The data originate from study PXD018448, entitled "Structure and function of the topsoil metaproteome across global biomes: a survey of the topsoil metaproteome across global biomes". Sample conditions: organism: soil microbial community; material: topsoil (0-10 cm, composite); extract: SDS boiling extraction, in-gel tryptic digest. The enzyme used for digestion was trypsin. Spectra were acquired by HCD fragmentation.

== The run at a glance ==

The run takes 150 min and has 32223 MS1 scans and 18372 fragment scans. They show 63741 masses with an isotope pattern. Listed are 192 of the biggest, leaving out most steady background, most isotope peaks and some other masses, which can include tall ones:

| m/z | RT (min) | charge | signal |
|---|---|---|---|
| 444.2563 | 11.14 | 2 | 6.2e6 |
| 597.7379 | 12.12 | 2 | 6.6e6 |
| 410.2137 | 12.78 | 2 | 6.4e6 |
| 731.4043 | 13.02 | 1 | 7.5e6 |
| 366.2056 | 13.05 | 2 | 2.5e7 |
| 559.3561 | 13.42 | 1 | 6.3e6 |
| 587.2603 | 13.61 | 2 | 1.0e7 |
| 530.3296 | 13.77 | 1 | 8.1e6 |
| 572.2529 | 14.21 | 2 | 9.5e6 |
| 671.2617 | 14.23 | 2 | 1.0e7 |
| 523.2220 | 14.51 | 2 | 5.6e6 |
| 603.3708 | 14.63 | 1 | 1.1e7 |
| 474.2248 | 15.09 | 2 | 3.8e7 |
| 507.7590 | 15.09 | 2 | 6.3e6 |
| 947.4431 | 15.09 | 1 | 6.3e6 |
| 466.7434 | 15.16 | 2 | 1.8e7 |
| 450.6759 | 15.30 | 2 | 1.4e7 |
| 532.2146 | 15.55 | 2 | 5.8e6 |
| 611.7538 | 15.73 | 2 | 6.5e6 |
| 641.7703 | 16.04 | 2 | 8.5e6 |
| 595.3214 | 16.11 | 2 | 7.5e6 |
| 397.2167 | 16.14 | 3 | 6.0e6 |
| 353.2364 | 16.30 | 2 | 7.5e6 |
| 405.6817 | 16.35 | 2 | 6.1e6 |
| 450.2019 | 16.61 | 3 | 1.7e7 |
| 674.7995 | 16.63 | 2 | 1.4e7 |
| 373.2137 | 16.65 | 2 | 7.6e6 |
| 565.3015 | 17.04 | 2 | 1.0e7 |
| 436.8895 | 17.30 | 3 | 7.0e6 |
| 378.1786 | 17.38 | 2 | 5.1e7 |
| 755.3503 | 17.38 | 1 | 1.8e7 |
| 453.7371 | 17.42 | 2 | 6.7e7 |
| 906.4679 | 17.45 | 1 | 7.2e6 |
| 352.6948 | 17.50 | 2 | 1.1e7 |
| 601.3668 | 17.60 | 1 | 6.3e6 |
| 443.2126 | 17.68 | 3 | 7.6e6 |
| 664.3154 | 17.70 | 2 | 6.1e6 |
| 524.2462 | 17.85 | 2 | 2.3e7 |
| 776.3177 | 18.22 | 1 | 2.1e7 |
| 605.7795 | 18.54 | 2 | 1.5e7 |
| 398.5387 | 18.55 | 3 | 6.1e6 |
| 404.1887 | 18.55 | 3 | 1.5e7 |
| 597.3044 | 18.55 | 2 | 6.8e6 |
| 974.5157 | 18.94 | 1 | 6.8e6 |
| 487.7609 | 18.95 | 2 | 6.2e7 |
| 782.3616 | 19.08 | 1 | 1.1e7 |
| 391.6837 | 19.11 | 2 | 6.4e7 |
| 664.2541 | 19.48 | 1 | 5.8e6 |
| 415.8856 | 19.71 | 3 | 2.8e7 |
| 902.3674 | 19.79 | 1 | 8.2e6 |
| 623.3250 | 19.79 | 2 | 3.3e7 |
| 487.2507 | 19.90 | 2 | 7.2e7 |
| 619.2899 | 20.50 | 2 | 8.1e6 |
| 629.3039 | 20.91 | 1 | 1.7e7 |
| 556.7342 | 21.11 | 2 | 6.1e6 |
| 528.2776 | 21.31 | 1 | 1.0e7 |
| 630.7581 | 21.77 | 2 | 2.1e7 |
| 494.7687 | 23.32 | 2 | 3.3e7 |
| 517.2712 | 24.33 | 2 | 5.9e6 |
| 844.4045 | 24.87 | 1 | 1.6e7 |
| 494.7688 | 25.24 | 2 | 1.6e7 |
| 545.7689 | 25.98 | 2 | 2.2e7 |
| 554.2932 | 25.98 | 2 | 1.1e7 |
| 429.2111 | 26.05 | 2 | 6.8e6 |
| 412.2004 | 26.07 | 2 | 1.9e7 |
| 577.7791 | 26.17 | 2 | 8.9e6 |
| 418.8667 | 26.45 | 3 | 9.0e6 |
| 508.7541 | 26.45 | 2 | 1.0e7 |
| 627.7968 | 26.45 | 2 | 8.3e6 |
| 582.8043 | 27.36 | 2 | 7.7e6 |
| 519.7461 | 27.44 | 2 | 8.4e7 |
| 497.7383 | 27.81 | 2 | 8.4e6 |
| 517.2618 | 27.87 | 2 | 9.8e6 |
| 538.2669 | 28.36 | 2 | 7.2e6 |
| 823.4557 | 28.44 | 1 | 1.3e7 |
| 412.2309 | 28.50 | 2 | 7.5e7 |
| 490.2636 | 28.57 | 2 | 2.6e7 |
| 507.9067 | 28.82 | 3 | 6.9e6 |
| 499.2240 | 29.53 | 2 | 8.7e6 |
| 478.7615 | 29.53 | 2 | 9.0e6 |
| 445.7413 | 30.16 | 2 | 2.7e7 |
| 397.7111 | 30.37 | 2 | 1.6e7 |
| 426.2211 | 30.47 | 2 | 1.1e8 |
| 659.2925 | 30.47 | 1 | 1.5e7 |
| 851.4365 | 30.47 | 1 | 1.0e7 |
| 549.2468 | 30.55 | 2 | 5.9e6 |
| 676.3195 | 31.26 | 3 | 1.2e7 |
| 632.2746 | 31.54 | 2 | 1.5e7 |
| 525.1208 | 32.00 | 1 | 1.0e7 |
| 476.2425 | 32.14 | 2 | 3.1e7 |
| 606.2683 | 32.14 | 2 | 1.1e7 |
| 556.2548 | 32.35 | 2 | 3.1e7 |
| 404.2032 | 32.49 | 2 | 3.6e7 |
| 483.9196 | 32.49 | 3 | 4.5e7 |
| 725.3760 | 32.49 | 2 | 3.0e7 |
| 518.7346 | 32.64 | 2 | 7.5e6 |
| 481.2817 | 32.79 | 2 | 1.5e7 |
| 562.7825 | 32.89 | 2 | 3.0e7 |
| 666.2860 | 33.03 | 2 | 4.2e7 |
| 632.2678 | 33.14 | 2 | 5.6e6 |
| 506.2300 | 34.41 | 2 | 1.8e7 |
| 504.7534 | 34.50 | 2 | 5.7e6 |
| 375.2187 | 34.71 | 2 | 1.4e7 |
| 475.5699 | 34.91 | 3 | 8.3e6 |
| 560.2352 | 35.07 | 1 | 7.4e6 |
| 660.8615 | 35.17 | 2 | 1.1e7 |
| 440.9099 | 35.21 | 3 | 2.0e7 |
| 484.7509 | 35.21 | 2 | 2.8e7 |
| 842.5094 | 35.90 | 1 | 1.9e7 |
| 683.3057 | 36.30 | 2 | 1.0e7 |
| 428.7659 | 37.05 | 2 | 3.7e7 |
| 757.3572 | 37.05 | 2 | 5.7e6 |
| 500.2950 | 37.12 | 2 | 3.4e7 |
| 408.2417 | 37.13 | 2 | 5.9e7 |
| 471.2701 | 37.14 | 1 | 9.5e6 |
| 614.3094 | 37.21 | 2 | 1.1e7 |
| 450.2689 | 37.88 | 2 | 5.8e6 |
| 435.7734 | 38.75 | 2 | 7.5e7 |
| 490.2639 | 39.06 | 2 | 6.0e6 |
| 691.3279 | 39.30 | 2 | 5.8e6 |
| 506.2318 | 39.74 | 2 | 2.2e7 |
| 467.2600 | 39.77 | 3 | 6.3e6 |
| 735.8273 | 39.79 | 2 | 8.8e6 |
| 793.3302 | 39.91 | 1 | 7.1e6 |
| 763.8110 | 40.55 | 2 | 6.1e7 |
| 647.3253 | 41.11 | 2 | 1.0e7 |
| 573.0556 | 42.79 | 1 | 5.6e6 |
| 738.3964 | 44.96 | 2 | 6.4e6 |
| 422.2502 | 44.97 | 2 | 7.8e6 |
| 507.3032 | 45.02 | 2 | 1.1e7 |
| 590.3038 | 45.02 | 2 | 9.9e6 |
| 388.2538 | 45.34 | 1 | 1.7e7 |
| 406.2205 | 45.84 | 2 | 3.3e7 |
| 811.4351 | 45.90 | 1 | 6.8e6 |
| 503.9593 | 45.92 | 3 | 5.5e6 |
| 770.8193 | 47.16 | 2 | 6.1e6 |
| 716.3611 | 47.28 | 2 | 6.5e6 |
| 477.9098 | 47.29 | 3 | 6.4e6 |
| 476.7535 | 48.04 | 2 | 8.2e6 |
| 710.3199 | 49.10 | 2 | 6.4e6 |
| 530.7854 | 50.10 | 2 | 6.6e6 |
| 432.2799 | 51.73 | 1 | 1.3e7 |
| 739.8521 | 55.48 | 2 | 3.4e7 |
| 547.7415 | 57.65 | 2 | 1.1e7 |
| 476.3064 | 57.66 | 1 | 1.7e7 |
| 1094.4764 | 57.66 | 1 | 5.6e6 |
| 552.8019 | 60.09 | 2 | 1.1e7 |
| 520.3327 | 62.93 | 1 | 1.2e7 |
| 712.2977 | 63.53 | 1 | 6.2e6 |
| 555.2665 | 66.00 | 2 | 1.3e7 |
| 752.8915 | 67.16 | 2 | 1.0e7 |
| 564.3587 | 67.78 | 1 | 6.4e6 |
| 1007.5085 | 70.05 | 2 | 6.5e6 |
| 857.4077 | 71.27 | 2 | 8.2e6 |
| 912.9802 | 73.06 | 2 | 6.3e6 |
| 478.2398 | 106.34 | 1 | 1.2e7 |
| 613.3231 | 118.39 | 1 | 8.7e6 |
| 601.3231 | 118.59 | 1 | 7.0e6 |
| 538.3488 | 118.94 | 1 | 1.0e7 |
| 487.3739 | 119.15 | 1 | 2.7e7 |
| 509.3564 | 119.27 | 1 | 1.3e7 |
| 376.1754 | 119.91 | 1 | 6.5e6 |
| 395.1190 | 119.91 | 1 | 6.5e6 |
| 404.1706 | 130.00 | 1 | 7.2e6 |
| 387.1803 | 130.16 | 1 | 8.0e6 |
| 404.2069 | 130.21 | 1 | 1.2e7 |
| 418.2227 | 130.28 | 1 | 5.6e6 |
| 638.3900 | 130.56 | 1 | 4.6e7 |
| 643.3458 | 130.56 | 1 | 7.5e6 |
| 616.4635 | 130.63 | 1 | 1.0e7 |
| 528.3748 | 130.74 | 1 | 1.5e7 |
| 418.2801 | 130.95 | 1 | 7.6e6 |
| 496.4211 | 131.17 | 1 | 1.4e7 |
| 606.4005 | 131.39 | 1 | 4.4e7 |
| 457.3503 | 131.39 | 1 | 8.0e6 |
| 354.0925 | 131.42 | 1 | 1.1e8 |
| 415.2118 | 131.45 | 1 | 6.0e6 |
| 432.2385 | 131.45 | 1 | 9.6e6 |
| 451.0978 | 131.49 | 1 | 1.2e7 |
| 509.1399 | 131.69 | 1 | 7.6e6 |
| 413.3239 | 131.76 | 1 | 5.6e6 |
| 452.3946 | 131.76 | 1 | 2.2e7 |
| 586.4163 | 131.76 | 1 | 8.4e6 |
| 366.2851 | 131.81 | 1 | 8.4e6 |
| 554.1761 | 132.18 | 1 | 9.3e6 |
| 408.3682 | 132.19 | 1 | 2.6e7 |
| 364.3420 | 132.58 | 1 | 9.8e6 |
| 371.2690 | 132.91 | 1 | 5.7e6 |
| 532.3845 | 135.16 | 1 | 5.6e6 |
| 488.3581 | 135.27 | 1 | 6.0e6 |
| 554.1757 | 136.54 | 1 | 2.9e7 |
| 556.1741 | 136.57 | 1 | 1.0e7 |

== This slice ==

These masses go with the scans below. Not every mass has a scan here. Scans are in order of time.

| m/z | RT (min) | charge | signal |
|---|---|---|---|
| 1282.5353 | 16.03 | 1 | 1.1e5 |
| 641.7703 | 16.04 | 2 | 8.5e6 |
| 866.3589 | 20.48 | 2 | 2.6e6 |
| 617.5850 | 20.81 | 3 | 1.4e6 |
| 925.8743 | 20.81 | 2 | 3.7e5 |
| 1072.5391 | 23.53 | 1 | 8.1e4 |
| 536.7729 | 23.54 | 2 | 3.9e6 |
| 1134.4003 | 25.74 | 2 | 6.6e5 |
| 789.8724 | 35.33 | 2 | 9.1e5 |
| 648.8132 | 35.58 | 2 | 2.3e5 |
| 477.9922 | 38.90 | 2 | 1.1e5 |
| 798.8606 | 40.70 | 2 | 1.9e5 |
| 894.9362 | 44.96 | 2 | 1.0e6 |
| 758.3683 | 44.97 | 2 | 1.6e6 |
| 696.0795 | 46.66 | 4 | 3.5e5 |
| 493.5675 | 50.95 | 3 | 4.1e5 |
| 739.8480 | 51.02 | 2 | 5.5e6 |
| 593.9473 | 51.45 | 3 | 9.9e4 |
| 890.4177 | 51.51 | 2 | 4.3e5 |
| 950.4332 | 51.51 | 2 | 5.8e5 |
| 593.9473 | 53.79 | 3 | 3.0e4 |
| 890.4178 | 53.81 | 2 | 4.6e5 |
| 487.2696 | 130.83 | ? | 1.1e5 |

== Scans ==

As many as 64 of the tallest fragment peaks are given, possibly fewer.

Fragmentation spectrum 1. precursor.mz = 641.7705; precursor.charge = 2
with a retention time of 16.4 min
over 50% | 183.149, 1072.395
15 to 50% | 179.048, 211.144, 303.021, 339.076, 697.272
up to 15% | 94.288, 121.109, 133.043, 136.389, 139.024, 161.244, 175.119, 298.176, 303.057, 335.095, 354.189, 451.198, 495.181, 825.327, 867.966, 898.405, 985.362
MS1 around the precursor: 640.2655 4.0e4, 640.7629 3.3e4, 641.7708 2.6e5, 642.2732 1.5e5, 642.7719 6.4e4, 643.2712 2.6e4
First choice: PISC[Carbamidomethyl]QTTC[Carbamidomethyl]C[Carbamidomethyl]R, 99%
Peak annotations: 133.04 imm. C(cam) | 175.12 y1 | 183.15 a2 | 211.14 b2 | 298.18 b3 | 495.18 y3 | 697.27 y5 | 825.33 y6 | 985.36 y7 | 1072.40 y8

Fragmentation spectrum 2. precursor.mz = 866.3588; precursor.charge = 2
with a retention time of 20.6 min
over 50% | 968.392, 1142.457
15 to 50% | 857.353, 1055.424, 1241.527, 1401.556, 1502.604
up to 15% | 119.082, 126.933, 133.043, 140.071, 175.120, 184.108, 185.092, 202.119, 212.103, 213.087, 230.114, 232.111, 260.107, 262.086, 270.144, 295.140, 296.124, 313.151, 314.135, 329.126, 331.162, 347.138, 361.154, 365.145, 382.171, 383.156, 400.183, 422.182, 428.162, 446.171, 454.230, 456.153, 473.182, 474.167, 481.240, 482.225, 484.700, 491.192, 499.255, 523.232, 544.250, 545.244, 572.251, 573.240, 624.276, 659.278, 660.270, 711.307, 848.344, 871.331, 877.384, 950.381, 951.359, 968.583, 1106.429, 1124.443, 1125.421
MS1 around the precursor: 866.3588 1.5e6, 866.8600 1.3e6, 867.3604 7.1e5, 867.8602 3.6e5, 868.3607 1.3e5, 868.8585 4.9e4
First choice: QTTC[Carbamidomethyl]VSSPC[Carbamidomethyl]STTC[Carbamidomethyl]SR, 99%
Peak annotations: 133.04 imm. C(cam) | 175.12 y1 | 185.09 int SP | 202.12 a2 | 212.10 b2-H2O | 213.09 b2-NH3 | 230.11 b2 | 232.11 int C[Carbamidomethyl]V-CO | 260.11 int C[Carbamidomethyl]V | 262.09 int TC[Carbamidomethyl] | 313.15 b3-H2O | 314.14 b3-NH3 | 329.13 int C[Carbamidomethyl]VS-H2O | 331.16 b3 | 347.14 int C[Carbamidomethyl]VS | 361.15 int TC[Carbamidomethyl]V | 422.18 y3 | 446.17 int PC[Carbamidomethyl]ST | 473.18 b4-H2O | 474.17 b4-NH3 | 484.70 y8++ | 491.19 b4 | 523.23 y4 | 572.25 b5-H2O | 624.28 y5 | 659.28 b6-H2O | 660.27 b6-NH3 | 711.31 y6 | 857.35 parent-H2O++ | 950.38 y8-H2O | 951.36 y8-NH3 | 968.39 y8 | 1055.42 y9 | 1124.44 y10-H2O | 1125.42 y10-NH3 | 1142.46 y10 | 1241.53 y11 | 1401.56 y12 | 1502.60 y13

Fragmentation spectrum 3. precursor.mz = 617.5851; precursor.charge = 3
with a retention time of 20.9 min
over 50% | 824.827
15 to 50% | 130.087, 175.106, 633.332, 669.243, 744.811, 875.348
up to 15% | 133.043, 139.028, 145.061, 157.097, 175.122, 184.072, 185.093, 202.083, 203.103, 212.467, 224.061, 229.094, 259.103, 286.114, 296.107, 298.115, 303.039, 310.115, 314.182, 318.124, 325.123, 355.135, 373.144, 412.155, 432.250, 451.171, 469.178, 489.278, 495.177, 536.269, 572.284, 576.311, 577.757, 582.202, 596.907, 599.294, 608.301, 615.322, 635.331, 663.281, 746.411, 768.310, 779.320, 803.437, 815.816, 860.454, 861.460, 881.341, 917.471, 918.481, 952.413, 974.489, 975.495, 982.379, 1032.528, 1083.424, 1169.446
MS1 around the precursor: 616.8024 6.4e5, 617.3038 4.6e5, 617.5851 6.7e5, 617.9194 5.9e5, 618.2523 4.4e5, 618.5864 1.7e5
First choice: TTC[Carbamidomethyl]YRPSC[Carbamidomethyl]GVSSC[Carbamidomethyl]C[Carbamidomethyl]R, 99%
Peak annotations: 133.04 imm. C(cam) | 157.10 int GV | 175.11 a2 | 175.12 y1 | 185.09 b2-H2O | 203.10 b2 | 318.12 y2-NH3 | 495.18 y3 | 582.20 y4 | 663.28 y11++ | 669.24 y5 | 744.81 y12++ | 768.31 y6 | 815.82 y13-H2O++ | 824.83 y13++ | 875.35 y14++ | 1083.42 b9 | 1169.45 y10

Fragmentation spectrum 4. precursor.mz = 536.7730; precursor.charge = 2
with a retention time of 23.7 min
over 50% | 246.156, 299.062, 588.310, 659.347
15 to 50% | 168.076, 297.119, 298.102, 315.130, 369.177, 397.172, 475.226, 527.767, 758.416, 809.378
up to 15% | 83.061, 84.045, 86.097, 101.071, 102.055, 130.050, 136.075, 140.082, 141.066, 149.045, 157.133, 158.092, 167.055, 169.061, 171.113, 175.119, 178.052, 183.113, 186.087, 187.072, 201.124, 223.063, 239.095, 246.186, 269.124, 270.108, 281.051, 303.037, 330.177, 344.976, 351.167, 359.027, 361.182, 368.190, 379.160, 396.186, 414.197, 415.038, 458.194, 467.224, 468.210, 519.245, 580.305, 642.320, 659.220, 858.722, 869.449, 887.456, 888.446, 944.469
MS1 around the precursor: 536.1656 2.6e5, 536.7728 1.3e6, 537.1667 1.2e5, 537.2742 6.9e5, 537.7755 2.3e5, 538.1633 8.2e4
First choice: QGEVALNDAR, 99%
Peak annotations: 84.05 imm. E-H2O | 86.10 imm. L/I | 101.07 a1 | 102.06 imm. E | 158.09 a2 | 168.08 b2-H2O | 169.06 b2-NH3 | 171.11 int VA | 175.12 y1 | 186.09 b2 | 187.07 int GE | 246.16 y2 | 297.12 b3-H2O | 298.10 b3-NH3 | 315.13 b3 | 330.18 y6++ | 361.18 y3 | 396.19 b4-H2O | 397.17 b4-NH3 | 414.20 b4 | 467.22 b5-H2O | 468.21 b5-NH3 | 475.23 y4 | 527.77 parent-H2O++ | 580.31 b6-H2O | 588.31 y5 | 642.32 y6-NH3 | 659.35 y6 | 758.42 y7 | 809.38 b8-H2O | 869.45 y8-H2O | 887.46 y8

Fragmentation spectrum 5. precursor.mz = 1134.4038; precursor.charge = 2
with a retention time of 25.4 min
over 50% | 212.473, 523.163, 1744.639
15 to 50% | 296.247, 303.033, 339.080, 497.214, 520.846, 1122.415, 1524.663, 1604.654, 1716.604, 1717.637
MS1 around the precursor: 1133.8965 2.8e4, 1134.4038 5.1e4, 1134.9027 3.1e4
First choice: TTC[Carbamidomethyl]C[Carbamidomethyl]RPSC[Carbamidomethyl]VSSC[Carbamidomethyl]C[Carbamidomethyl]QPSC[Carbamidomethyl]C[Carbamidomethyl] with an M+1 precursor, 60%
Peak annotations: 339.08 y2 | 523.16 b4 | 1744.64 b14

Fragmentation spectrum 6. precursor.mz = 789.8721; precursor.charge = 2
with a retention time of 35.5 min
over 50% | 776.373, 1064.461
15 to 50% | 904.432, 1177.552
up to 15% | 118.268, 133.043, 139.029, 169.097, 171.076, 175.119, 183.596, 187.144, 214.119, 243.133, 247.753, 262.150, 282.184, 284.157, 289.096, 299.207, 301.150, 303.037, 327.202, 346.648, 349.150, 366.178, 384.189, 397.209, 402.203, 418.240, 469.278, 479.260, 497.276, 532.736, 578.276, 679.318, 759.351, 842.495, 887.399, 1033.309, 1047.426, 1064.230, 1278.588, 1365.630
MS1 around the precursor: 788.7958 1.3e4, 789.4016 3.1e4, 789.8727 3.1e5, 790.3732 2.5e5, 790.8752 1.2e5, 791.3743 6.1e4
First choice: GGVSTIC[Carbamidomethyl]QPTC[Carbamidomethyl]GVSR, 99%
Peak annotations: 133.04 imm. C(cam) | 175.12 y1 | 214.12 b3 | 262.15 y2 | 289.10 int C[Carbamidomethyl]Q | 301.15 b4 | 384.19 b5-H2O | 402.20 b5 | 418.24 y4 | 497.28 b6-H2O | 532.74 y9++ | 578.28 y5 | 679.32 y6 | 759.35 y7-NH3 | 776.37 y7 | 887.40 y8-NH3 | 904.43 y8 | 1047.43 y9-NH3 | 1064.46 y9 | 1177.55 y10 | 1278.59 y11 | 1365.63 y12

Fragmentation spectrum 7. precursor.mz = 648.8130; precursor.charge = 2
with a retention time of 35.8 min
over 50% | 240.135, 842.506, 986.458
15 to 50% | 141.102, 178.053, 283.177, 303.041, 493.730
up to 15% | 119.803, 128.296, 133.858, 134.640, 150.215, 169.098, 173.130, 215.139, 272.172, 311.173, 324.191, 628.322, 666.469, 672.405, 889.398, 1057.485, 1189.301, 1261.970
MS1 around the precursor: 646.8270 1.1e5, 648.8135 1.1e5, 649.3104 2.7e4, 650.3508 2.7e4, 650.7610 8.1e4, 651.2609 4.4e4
First choice: APAAPC[Carbamidomethyl]TPC[Carbamidomethyl]VPR, 99%
Peak annotations: 141.10 a2 | 169.10 b2 | 240.14 b3 | 272.17 y2 | 283.18 a4 | 311.17 b4 | 493.73 y8++ | 628.32 y5 | 889.40 y7 | 986.46 y8 | 1057.49 y9

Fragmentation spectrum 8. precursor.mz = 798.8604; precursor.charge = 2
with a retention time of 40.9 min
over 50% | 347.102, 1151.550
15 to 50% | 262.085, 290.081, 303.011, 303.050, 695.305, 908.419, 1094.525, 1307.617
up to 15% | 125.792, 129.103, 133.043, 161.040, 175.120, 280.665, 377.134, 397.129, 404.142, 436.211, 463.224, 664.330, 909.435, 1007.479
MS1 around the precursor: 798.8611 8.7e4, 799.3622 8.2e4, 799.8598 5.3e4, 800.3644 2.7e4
First choice: C[Carbamidomethyl]EGVGSVNVC[Carbamidomethyl]VSSSR, 99%
Peak annotations: 133.04 a1 | 175.12 y1 | 262.09 a2 | 290.08 b2 | 347.10 b3 | 436.21 y4 | 695.31 y6 | 908.42 y8 | 1007.48 y9 | 1094.53 y10 | 1151.55 y11 | 1307.62 y13

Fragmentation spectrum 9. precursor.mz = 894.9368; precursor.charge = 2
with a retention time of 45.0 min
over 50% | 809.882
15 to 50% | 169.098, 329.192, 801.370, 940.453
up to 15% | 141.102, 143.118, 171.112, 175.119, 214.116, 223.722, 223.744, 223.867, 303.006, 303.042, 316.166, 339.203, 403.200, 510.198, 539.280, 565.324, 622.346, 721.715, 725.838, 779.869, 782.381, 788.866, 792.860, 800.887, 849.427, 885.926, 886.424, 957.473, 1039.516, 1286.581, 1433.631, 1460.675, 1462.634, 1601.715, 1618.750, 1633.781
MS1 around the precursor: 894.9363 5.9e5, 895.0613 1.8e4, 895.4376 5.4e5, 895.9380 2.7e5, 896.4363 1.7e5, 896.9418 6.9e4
First choice: AVPAFSC[Carbamidomethyl]VSAC[Carbamidomethyl]GPRPGR, 85%
Peak annotations: 141.10 int PA-CO | 143.12 a2 | 169.10 int PA | 171.11 b2 | 175.12 y1 | 316.17 int PAF | 329.19 y3 | 339.20 b4 | 403.20 int PAFS | 565.32 y5-NH3 | 622.35 y6-NH3 | 725.84 y13++ | 782.38 y7-NH3 | 800.89 y15-H2O++ | 801.37 y15-NH3++ | 809.88 y15++ | 885.93 parent-H2O++ | 886.42 parent-NH3++ | 940.45 y9-NH3 | 957.47 y9 | 1039.52 y10-NH3 | 1286.58 b13-H2O | 1433.63 y13-NH3 | 1460.68 b14 | 1601.72 y15-NH3 | 1618.75 y15

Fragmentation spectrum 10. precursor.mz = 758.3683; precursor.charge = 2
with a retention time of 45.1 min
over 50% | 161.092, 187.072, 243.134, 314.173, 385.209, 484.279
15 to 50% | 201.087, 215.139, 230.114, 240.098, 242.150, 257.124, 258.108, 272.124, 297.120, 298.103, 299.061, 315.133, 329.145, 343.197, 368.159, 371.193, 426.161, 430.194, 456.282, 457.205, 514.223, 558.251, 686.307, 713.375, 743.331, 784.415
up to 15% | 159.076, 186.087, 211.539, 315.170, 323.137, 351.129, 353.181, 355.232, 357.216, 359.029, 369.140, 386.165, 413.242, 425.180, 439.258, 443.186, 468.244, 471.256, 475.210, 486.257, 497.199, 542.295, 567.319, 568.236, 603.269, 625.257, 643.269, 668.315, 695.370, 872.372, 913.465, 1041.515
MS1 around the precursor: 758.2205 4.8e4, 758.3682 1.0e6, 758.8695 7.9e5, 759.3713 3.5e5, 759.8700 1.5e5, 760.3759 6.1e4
First choice: LEAAVTQAEQQGEAA, 99%
Peak annotations: 159.08 int GE-CO | 161.09 y2 | 186.09 int QG | 187.07 int GE | 201.09 int EA | 215.14 a2 | 230.11 int TQ | 240.10 int EQ-H2O | 242.15 int AAV | 243.13 b2 | 257.12 int QQ | 258.11 int EQ | 272.12 y3-H2O | 297.12 int QGE-H2O | 314.17 b3 | 315.13 int QGE | 329.15 y4-H2O | 343.20 int AAVT | 357.22 a4 | 368.16 int EQQ-H2O | 371.19 int EAAV | 385.21 b4 | 386.17 int EQQ | 430.19 int TQAE | 443.19 int EQQG | 456.28 a5 | 457.21 y5-H2O | 475.21 y5 | 484.28 b5 | 567.32 b6-H2O | 603.27 y6 | 695.37 b7-H2O | 713.38 b7 | 784.42 b8 | 913.47 b9 | 1041.52 b10

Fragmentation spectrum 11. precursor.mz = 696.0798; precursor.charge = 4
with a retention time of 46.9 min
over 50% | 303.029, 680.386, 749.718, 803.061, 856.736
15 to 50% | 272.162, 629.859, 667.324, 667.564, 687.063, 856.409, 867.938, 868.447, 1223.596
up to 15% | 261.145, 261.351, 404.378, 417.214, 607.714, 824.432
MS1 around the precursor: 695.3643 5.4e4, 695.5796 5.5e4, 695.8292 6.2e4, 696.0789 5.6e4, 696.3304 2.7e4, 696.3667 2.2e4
First choice: DPC[Carbamidomethyl]C[Carbamidomethyl]C[Carbamidomethyl]RPVSC[Carbamidomethyl]QTTVSRPVTFVPR with an M+2 precursor, 90%
Peak annotations: 629.86 y11++ | 680.39 y12++ | 749.72 y19+++ | 803.06 y20+++ | 824.43 y14++ | 856.41 y21+++ | 856.74 y21+++ isotope | 867.94 y15++ | 868.45 y15++ isotope

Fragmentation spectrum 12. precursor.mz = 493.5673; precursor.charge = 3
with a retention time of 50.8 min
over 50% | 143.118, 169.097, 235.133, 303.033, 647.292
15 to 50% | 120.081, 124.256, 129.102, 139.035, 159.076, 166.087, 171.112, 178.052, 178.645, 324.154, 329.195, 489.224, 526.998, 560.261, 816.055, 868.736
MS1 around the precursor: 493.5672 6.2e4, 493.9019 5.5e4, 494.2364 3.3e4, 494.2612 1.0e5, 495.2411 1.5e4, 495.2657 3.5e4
First choice: AVPAFSC[Carbamidomethyl]VSAC[Carbamidomethyl]GPR, 90%
Peak annotations: 120.08 imm. F | 143.12 a2 | 159.08 int SA | 169.10 int PA | 171.11 b2 | 324.15 y6++ | 329.20 y3 | 489.22 y4 | 560.26 y5 | 647.29 y6

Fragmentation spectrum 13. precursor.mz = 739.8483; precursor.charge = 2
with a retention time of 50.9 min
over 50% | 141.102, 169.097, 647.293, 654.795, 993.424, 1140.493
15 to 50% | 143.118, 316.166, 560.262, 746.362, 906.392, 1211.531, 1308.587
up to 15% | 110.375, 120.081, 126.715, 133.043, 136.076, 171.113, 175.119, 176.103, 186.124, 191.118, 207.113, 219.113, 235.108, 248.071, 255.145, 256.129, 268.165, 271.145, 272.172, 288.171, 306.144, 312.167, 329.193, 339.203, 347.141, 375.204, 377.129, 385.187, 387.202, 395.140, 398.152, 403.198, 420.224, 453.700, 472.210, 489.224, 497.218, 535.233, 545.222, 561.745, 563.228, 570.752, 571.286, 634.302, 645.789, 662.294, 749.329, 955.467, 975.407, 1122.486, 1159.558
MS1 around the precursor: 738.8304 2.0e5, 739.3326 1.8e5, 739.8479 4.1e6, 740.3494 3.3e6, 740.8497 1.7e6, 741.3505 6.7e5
The same neutral mass as scan 12, at another charge and at about the same time. The peaks in common include that scan's b2, y3, y4, y5 and y6.
First choice: AVPAFSC[Carbamidomethyl]VSAC[Carbamidomethyl]GPR, 99%
Peak annotations: 120.08 imm. F | 133.04 imm. C(cam) | 141.10 int PA-CO | 143.12 a2 | 169.10 int PA | 171.11 b2 | 175.12 y1 | 191.12 int AF-CO | 207.11 int FS-CO | 219.11 int AF | 235.11 int FS | 248.07 int SC[Carbamidomethyl] | 255.15 y2-NH3 | 268.17 b3 | 272.17 y2 | 306.14 int AFS | 312.17 y3-NH3 | 316.17 int PAF | 329.19 y3 | 339.20 b4 | 347.14 int SC[Carbamidomethyl]V | 377.13 int FSC[Carbamidomethyl]-H2O | 395.14 int FSC[Carbamidomethyl] | 403.20 int PAFS | 453.70 y8++ | 489.22 y4 | 497.22 y9++ | 560.26 y5 | 561.75 y10-H2O++ | 563.23 int PAFSC[Carbamidomethyl] | 570.75 y10++ | 645.79 y12-H2O++ | 647.29 y6 | 654.80 y12++ | 662.29 int PAFSC[Carbamidomethyl]V | 746.36 y7 | 906.39 y8 | 975.41 y9-H2O | 993.42 y9 | 1122.49 y10-H2O | 1140.49 y10 | 1211.53 y11 | 1308.59 y12

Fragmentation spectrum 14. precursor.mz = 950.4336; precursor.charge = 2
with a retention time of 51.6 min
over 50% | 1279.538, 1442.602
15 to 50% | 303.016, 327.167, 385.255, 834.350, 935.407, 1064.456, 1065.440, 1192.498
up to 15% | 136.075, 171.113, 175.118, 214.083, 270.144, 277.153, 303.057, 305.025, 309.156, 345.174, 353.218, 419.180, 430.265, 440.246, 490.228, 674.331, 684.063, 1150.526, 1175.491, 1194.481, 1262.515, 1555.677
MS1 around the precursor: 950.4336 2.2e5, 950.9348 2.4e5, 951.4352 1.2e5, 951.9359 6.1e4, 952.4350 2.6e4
First choice: LGSSLYSQETC[Carbamidomethyl]C[Carbamidomethyl]EPIR, 99%
Peak annotations: 136.08 imm. Y | 171.11 b2 | 175.12 y1 | 277.15 int LY | 327.17 b4-H2O | 345.17 b4 | 385.26 y3 | 440.25 b5-H2O | 674.33 y5 | 834.35 y6 | 935.41 y7 | 1064.46 y8 | 1175.49 y9-NH3 | 1192.50 y9 | 1262.52 y10-NH3 | 1279.54 y10 | 1442.60 y11 | 1555.68 y12

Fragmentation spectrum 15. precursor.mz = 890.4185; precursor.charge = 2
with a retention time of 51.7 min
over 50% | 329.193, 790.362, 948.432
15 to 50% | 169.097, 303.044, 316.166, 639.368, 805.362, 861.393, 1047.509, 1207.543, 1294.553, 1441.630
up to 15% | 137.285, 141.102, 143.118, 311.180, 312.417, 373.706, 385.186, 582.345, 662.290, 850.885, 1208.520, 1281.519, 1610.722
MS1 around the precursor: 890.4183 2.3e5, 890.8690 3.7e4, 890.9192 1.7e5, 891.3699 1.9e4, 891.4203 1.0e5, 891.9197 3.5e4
Relative to scan 9, the neutral mass is about 9.04 Da lighter. Recurring here: scan 9's y3. Moved by the same mass, divided by the ion's charge: scan 9's y9 to 948.43, y15++ to 805.36.
First choice: AVPAFSC[Carbamidomethyl]VSAC[Trioxidation]GPRPGR, 90%
Peak annotations: 141.10 int PA-CO | 143.12 a2 | 169.10 int PA | 311.18 y3-H2O | 316.17 int PAF | 329.19 y3 | 582.35 y5 | 639.37 y6 | 790.36 y7 | 805.36 y15++ | 861.39 y8 | 948.43 y9 | 1047.51 y10 | 1207.54 y11 | 1294.55 y12 | 1441.63 y13

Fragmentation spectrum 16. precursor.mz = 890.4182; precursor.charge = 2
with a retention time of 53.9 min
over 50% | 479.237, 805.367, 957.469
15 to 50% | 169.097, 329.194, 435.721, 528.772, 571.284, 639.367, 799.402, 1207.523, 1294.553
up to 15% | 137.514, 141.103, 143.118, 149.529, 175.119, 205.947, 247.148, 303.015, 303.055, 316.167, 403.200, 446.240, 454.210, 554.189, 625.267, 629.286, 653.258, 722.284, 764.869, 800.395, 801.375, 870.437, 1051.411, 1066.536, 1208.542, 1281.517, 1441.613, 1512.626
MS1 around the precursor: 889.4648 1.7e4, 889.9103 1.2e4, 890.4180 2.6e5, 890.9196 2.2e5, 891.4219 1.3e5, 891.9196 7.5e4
Same precursor as scan 15, but 2 min later. A modification may sit on another residue here, which would move the fragments between the two sites. Shared peaks include scan 15's y3, y6, y11, y12 and y15++.
First choice: AVPAFSC[Trioxidation]VSAC[Carbamidomethyl]GPRPGR, 90%
Peak annotations: 141.10 int PA-CO | 143.12 a2 | 169.10 int PA | 175.12 y1 | 316.17 int PAF | 329.19 y3 | 403.20 int PAFS | 435.72 y8++ | 479.24 y9++ | 528.77 y10++ | 554.19 int PAFSC[Trioxidation] | 639.37 y6 | 653.26 int PAFSC[Trioxidation]V | 799.40 y7 | 805.37 y15++ | 870.44 y8 | 957.47 y9 | 1207.52 y11 | 1294.55 y12

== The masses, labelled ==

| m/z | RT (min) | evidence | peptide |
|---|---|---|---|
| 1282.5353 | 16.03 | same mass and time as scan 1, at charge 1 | PISC[Carbamidomethyl]QTTC[Carbamidomethyl]C[Carbamidomethyl]R |
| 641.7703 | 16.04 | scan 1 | PISC[Carbamidomethyl]QTTC[Carbamidomethyl]C[Carbamidomethyl]R |
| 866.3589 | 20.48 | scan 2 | QTTC[Carbamidomethyl]VSSPC[Carbamidomethyl]STTC[Carbamidomethyl]SR |
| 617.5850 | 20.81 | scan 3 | TTC[Carbamidomethyl]YRPSC[Carbamidomethyl]GVSSC[Carbamidomethyl]C[Carbamidomethyl]R |
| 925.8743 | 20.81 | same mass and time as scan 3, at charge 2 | TTC[Carbamidomethyl]YRPSC[Carbamidomethyl]GVSSC[Carbamidomethyl]C[Carbamidomethyl]R |
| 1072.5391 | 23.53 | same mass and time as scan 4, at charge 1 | QGEVALNDAR |
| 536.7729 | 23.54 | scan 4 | QGEVALNDAR |
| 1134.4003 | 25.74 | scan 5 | TTC[Carbamidomethyl]C[Carbamidomethyl]RPSC[Carbamidomethyl]VSSC[Carbamidomethyl]C[Carbamidomethyl]QPSC[Carbamidomethyl]C[Carbamidomethyl] with an M+1 precursor (uncertain) |
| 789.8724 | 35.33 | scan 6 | GGVSTIC[Carbamidomethyl]QPTC[Carbamidomethyl]GVSR |
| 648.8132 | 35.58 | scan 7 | APAAPC[Carbamidomethyl]TPC[Carbamidomethyl]VPR |
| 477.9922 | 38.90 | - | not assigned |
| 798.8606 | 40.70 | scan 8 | C[Carbamidomethyl]EGVGSVNVC[Carbamidomethyl]VSSSR |
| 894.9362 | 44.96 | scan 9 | AVPAFSC[Carbamidomethyl]VSAC[Carbamidomethyl]GPRPGR |
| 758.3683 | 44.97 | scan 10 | LEAAVTQAEQQGEAA |
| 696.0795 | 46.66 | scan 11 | DPC[Carbamidomethyl]C[Carbamidomethyl]C[Carbamidomethyl]RPVSC[Carbamidomethyl]QTTVSRPVTFVPR with an M+2 precursor |
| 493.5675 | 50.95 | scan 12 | AVPAFSC[Carbamidomethyl]VSAC[Carbamidomethyl]GPR |
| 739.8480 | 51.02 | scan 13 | AVPAFSC[Carbamidomethyl]VSAC[Carbamidomethyl]GPR |
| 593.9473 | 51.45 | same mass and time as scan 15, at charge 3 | AVPAFSC[Carbamidomethyl]VSAC[Trioxidation]GPRPGR |
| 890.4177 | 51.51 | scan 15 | AVPAFSC[Carbamidomethyl]VSAC[Trioxidation]GPRPGR |
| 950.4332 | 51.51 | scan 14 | LGSSLYSQETC[Carbamidomethyl]C[Carbamidomethyl]EPIR |
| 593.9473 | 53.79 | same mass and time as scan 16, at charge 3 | AVPAFSC[Trioxidation]VSAC[Carbamidomethyl]GPRPGR |
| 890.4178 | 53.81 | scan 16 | AVPAFSC[Trioxidation]VSAC[Carbamidomethyl]GPRPGR |
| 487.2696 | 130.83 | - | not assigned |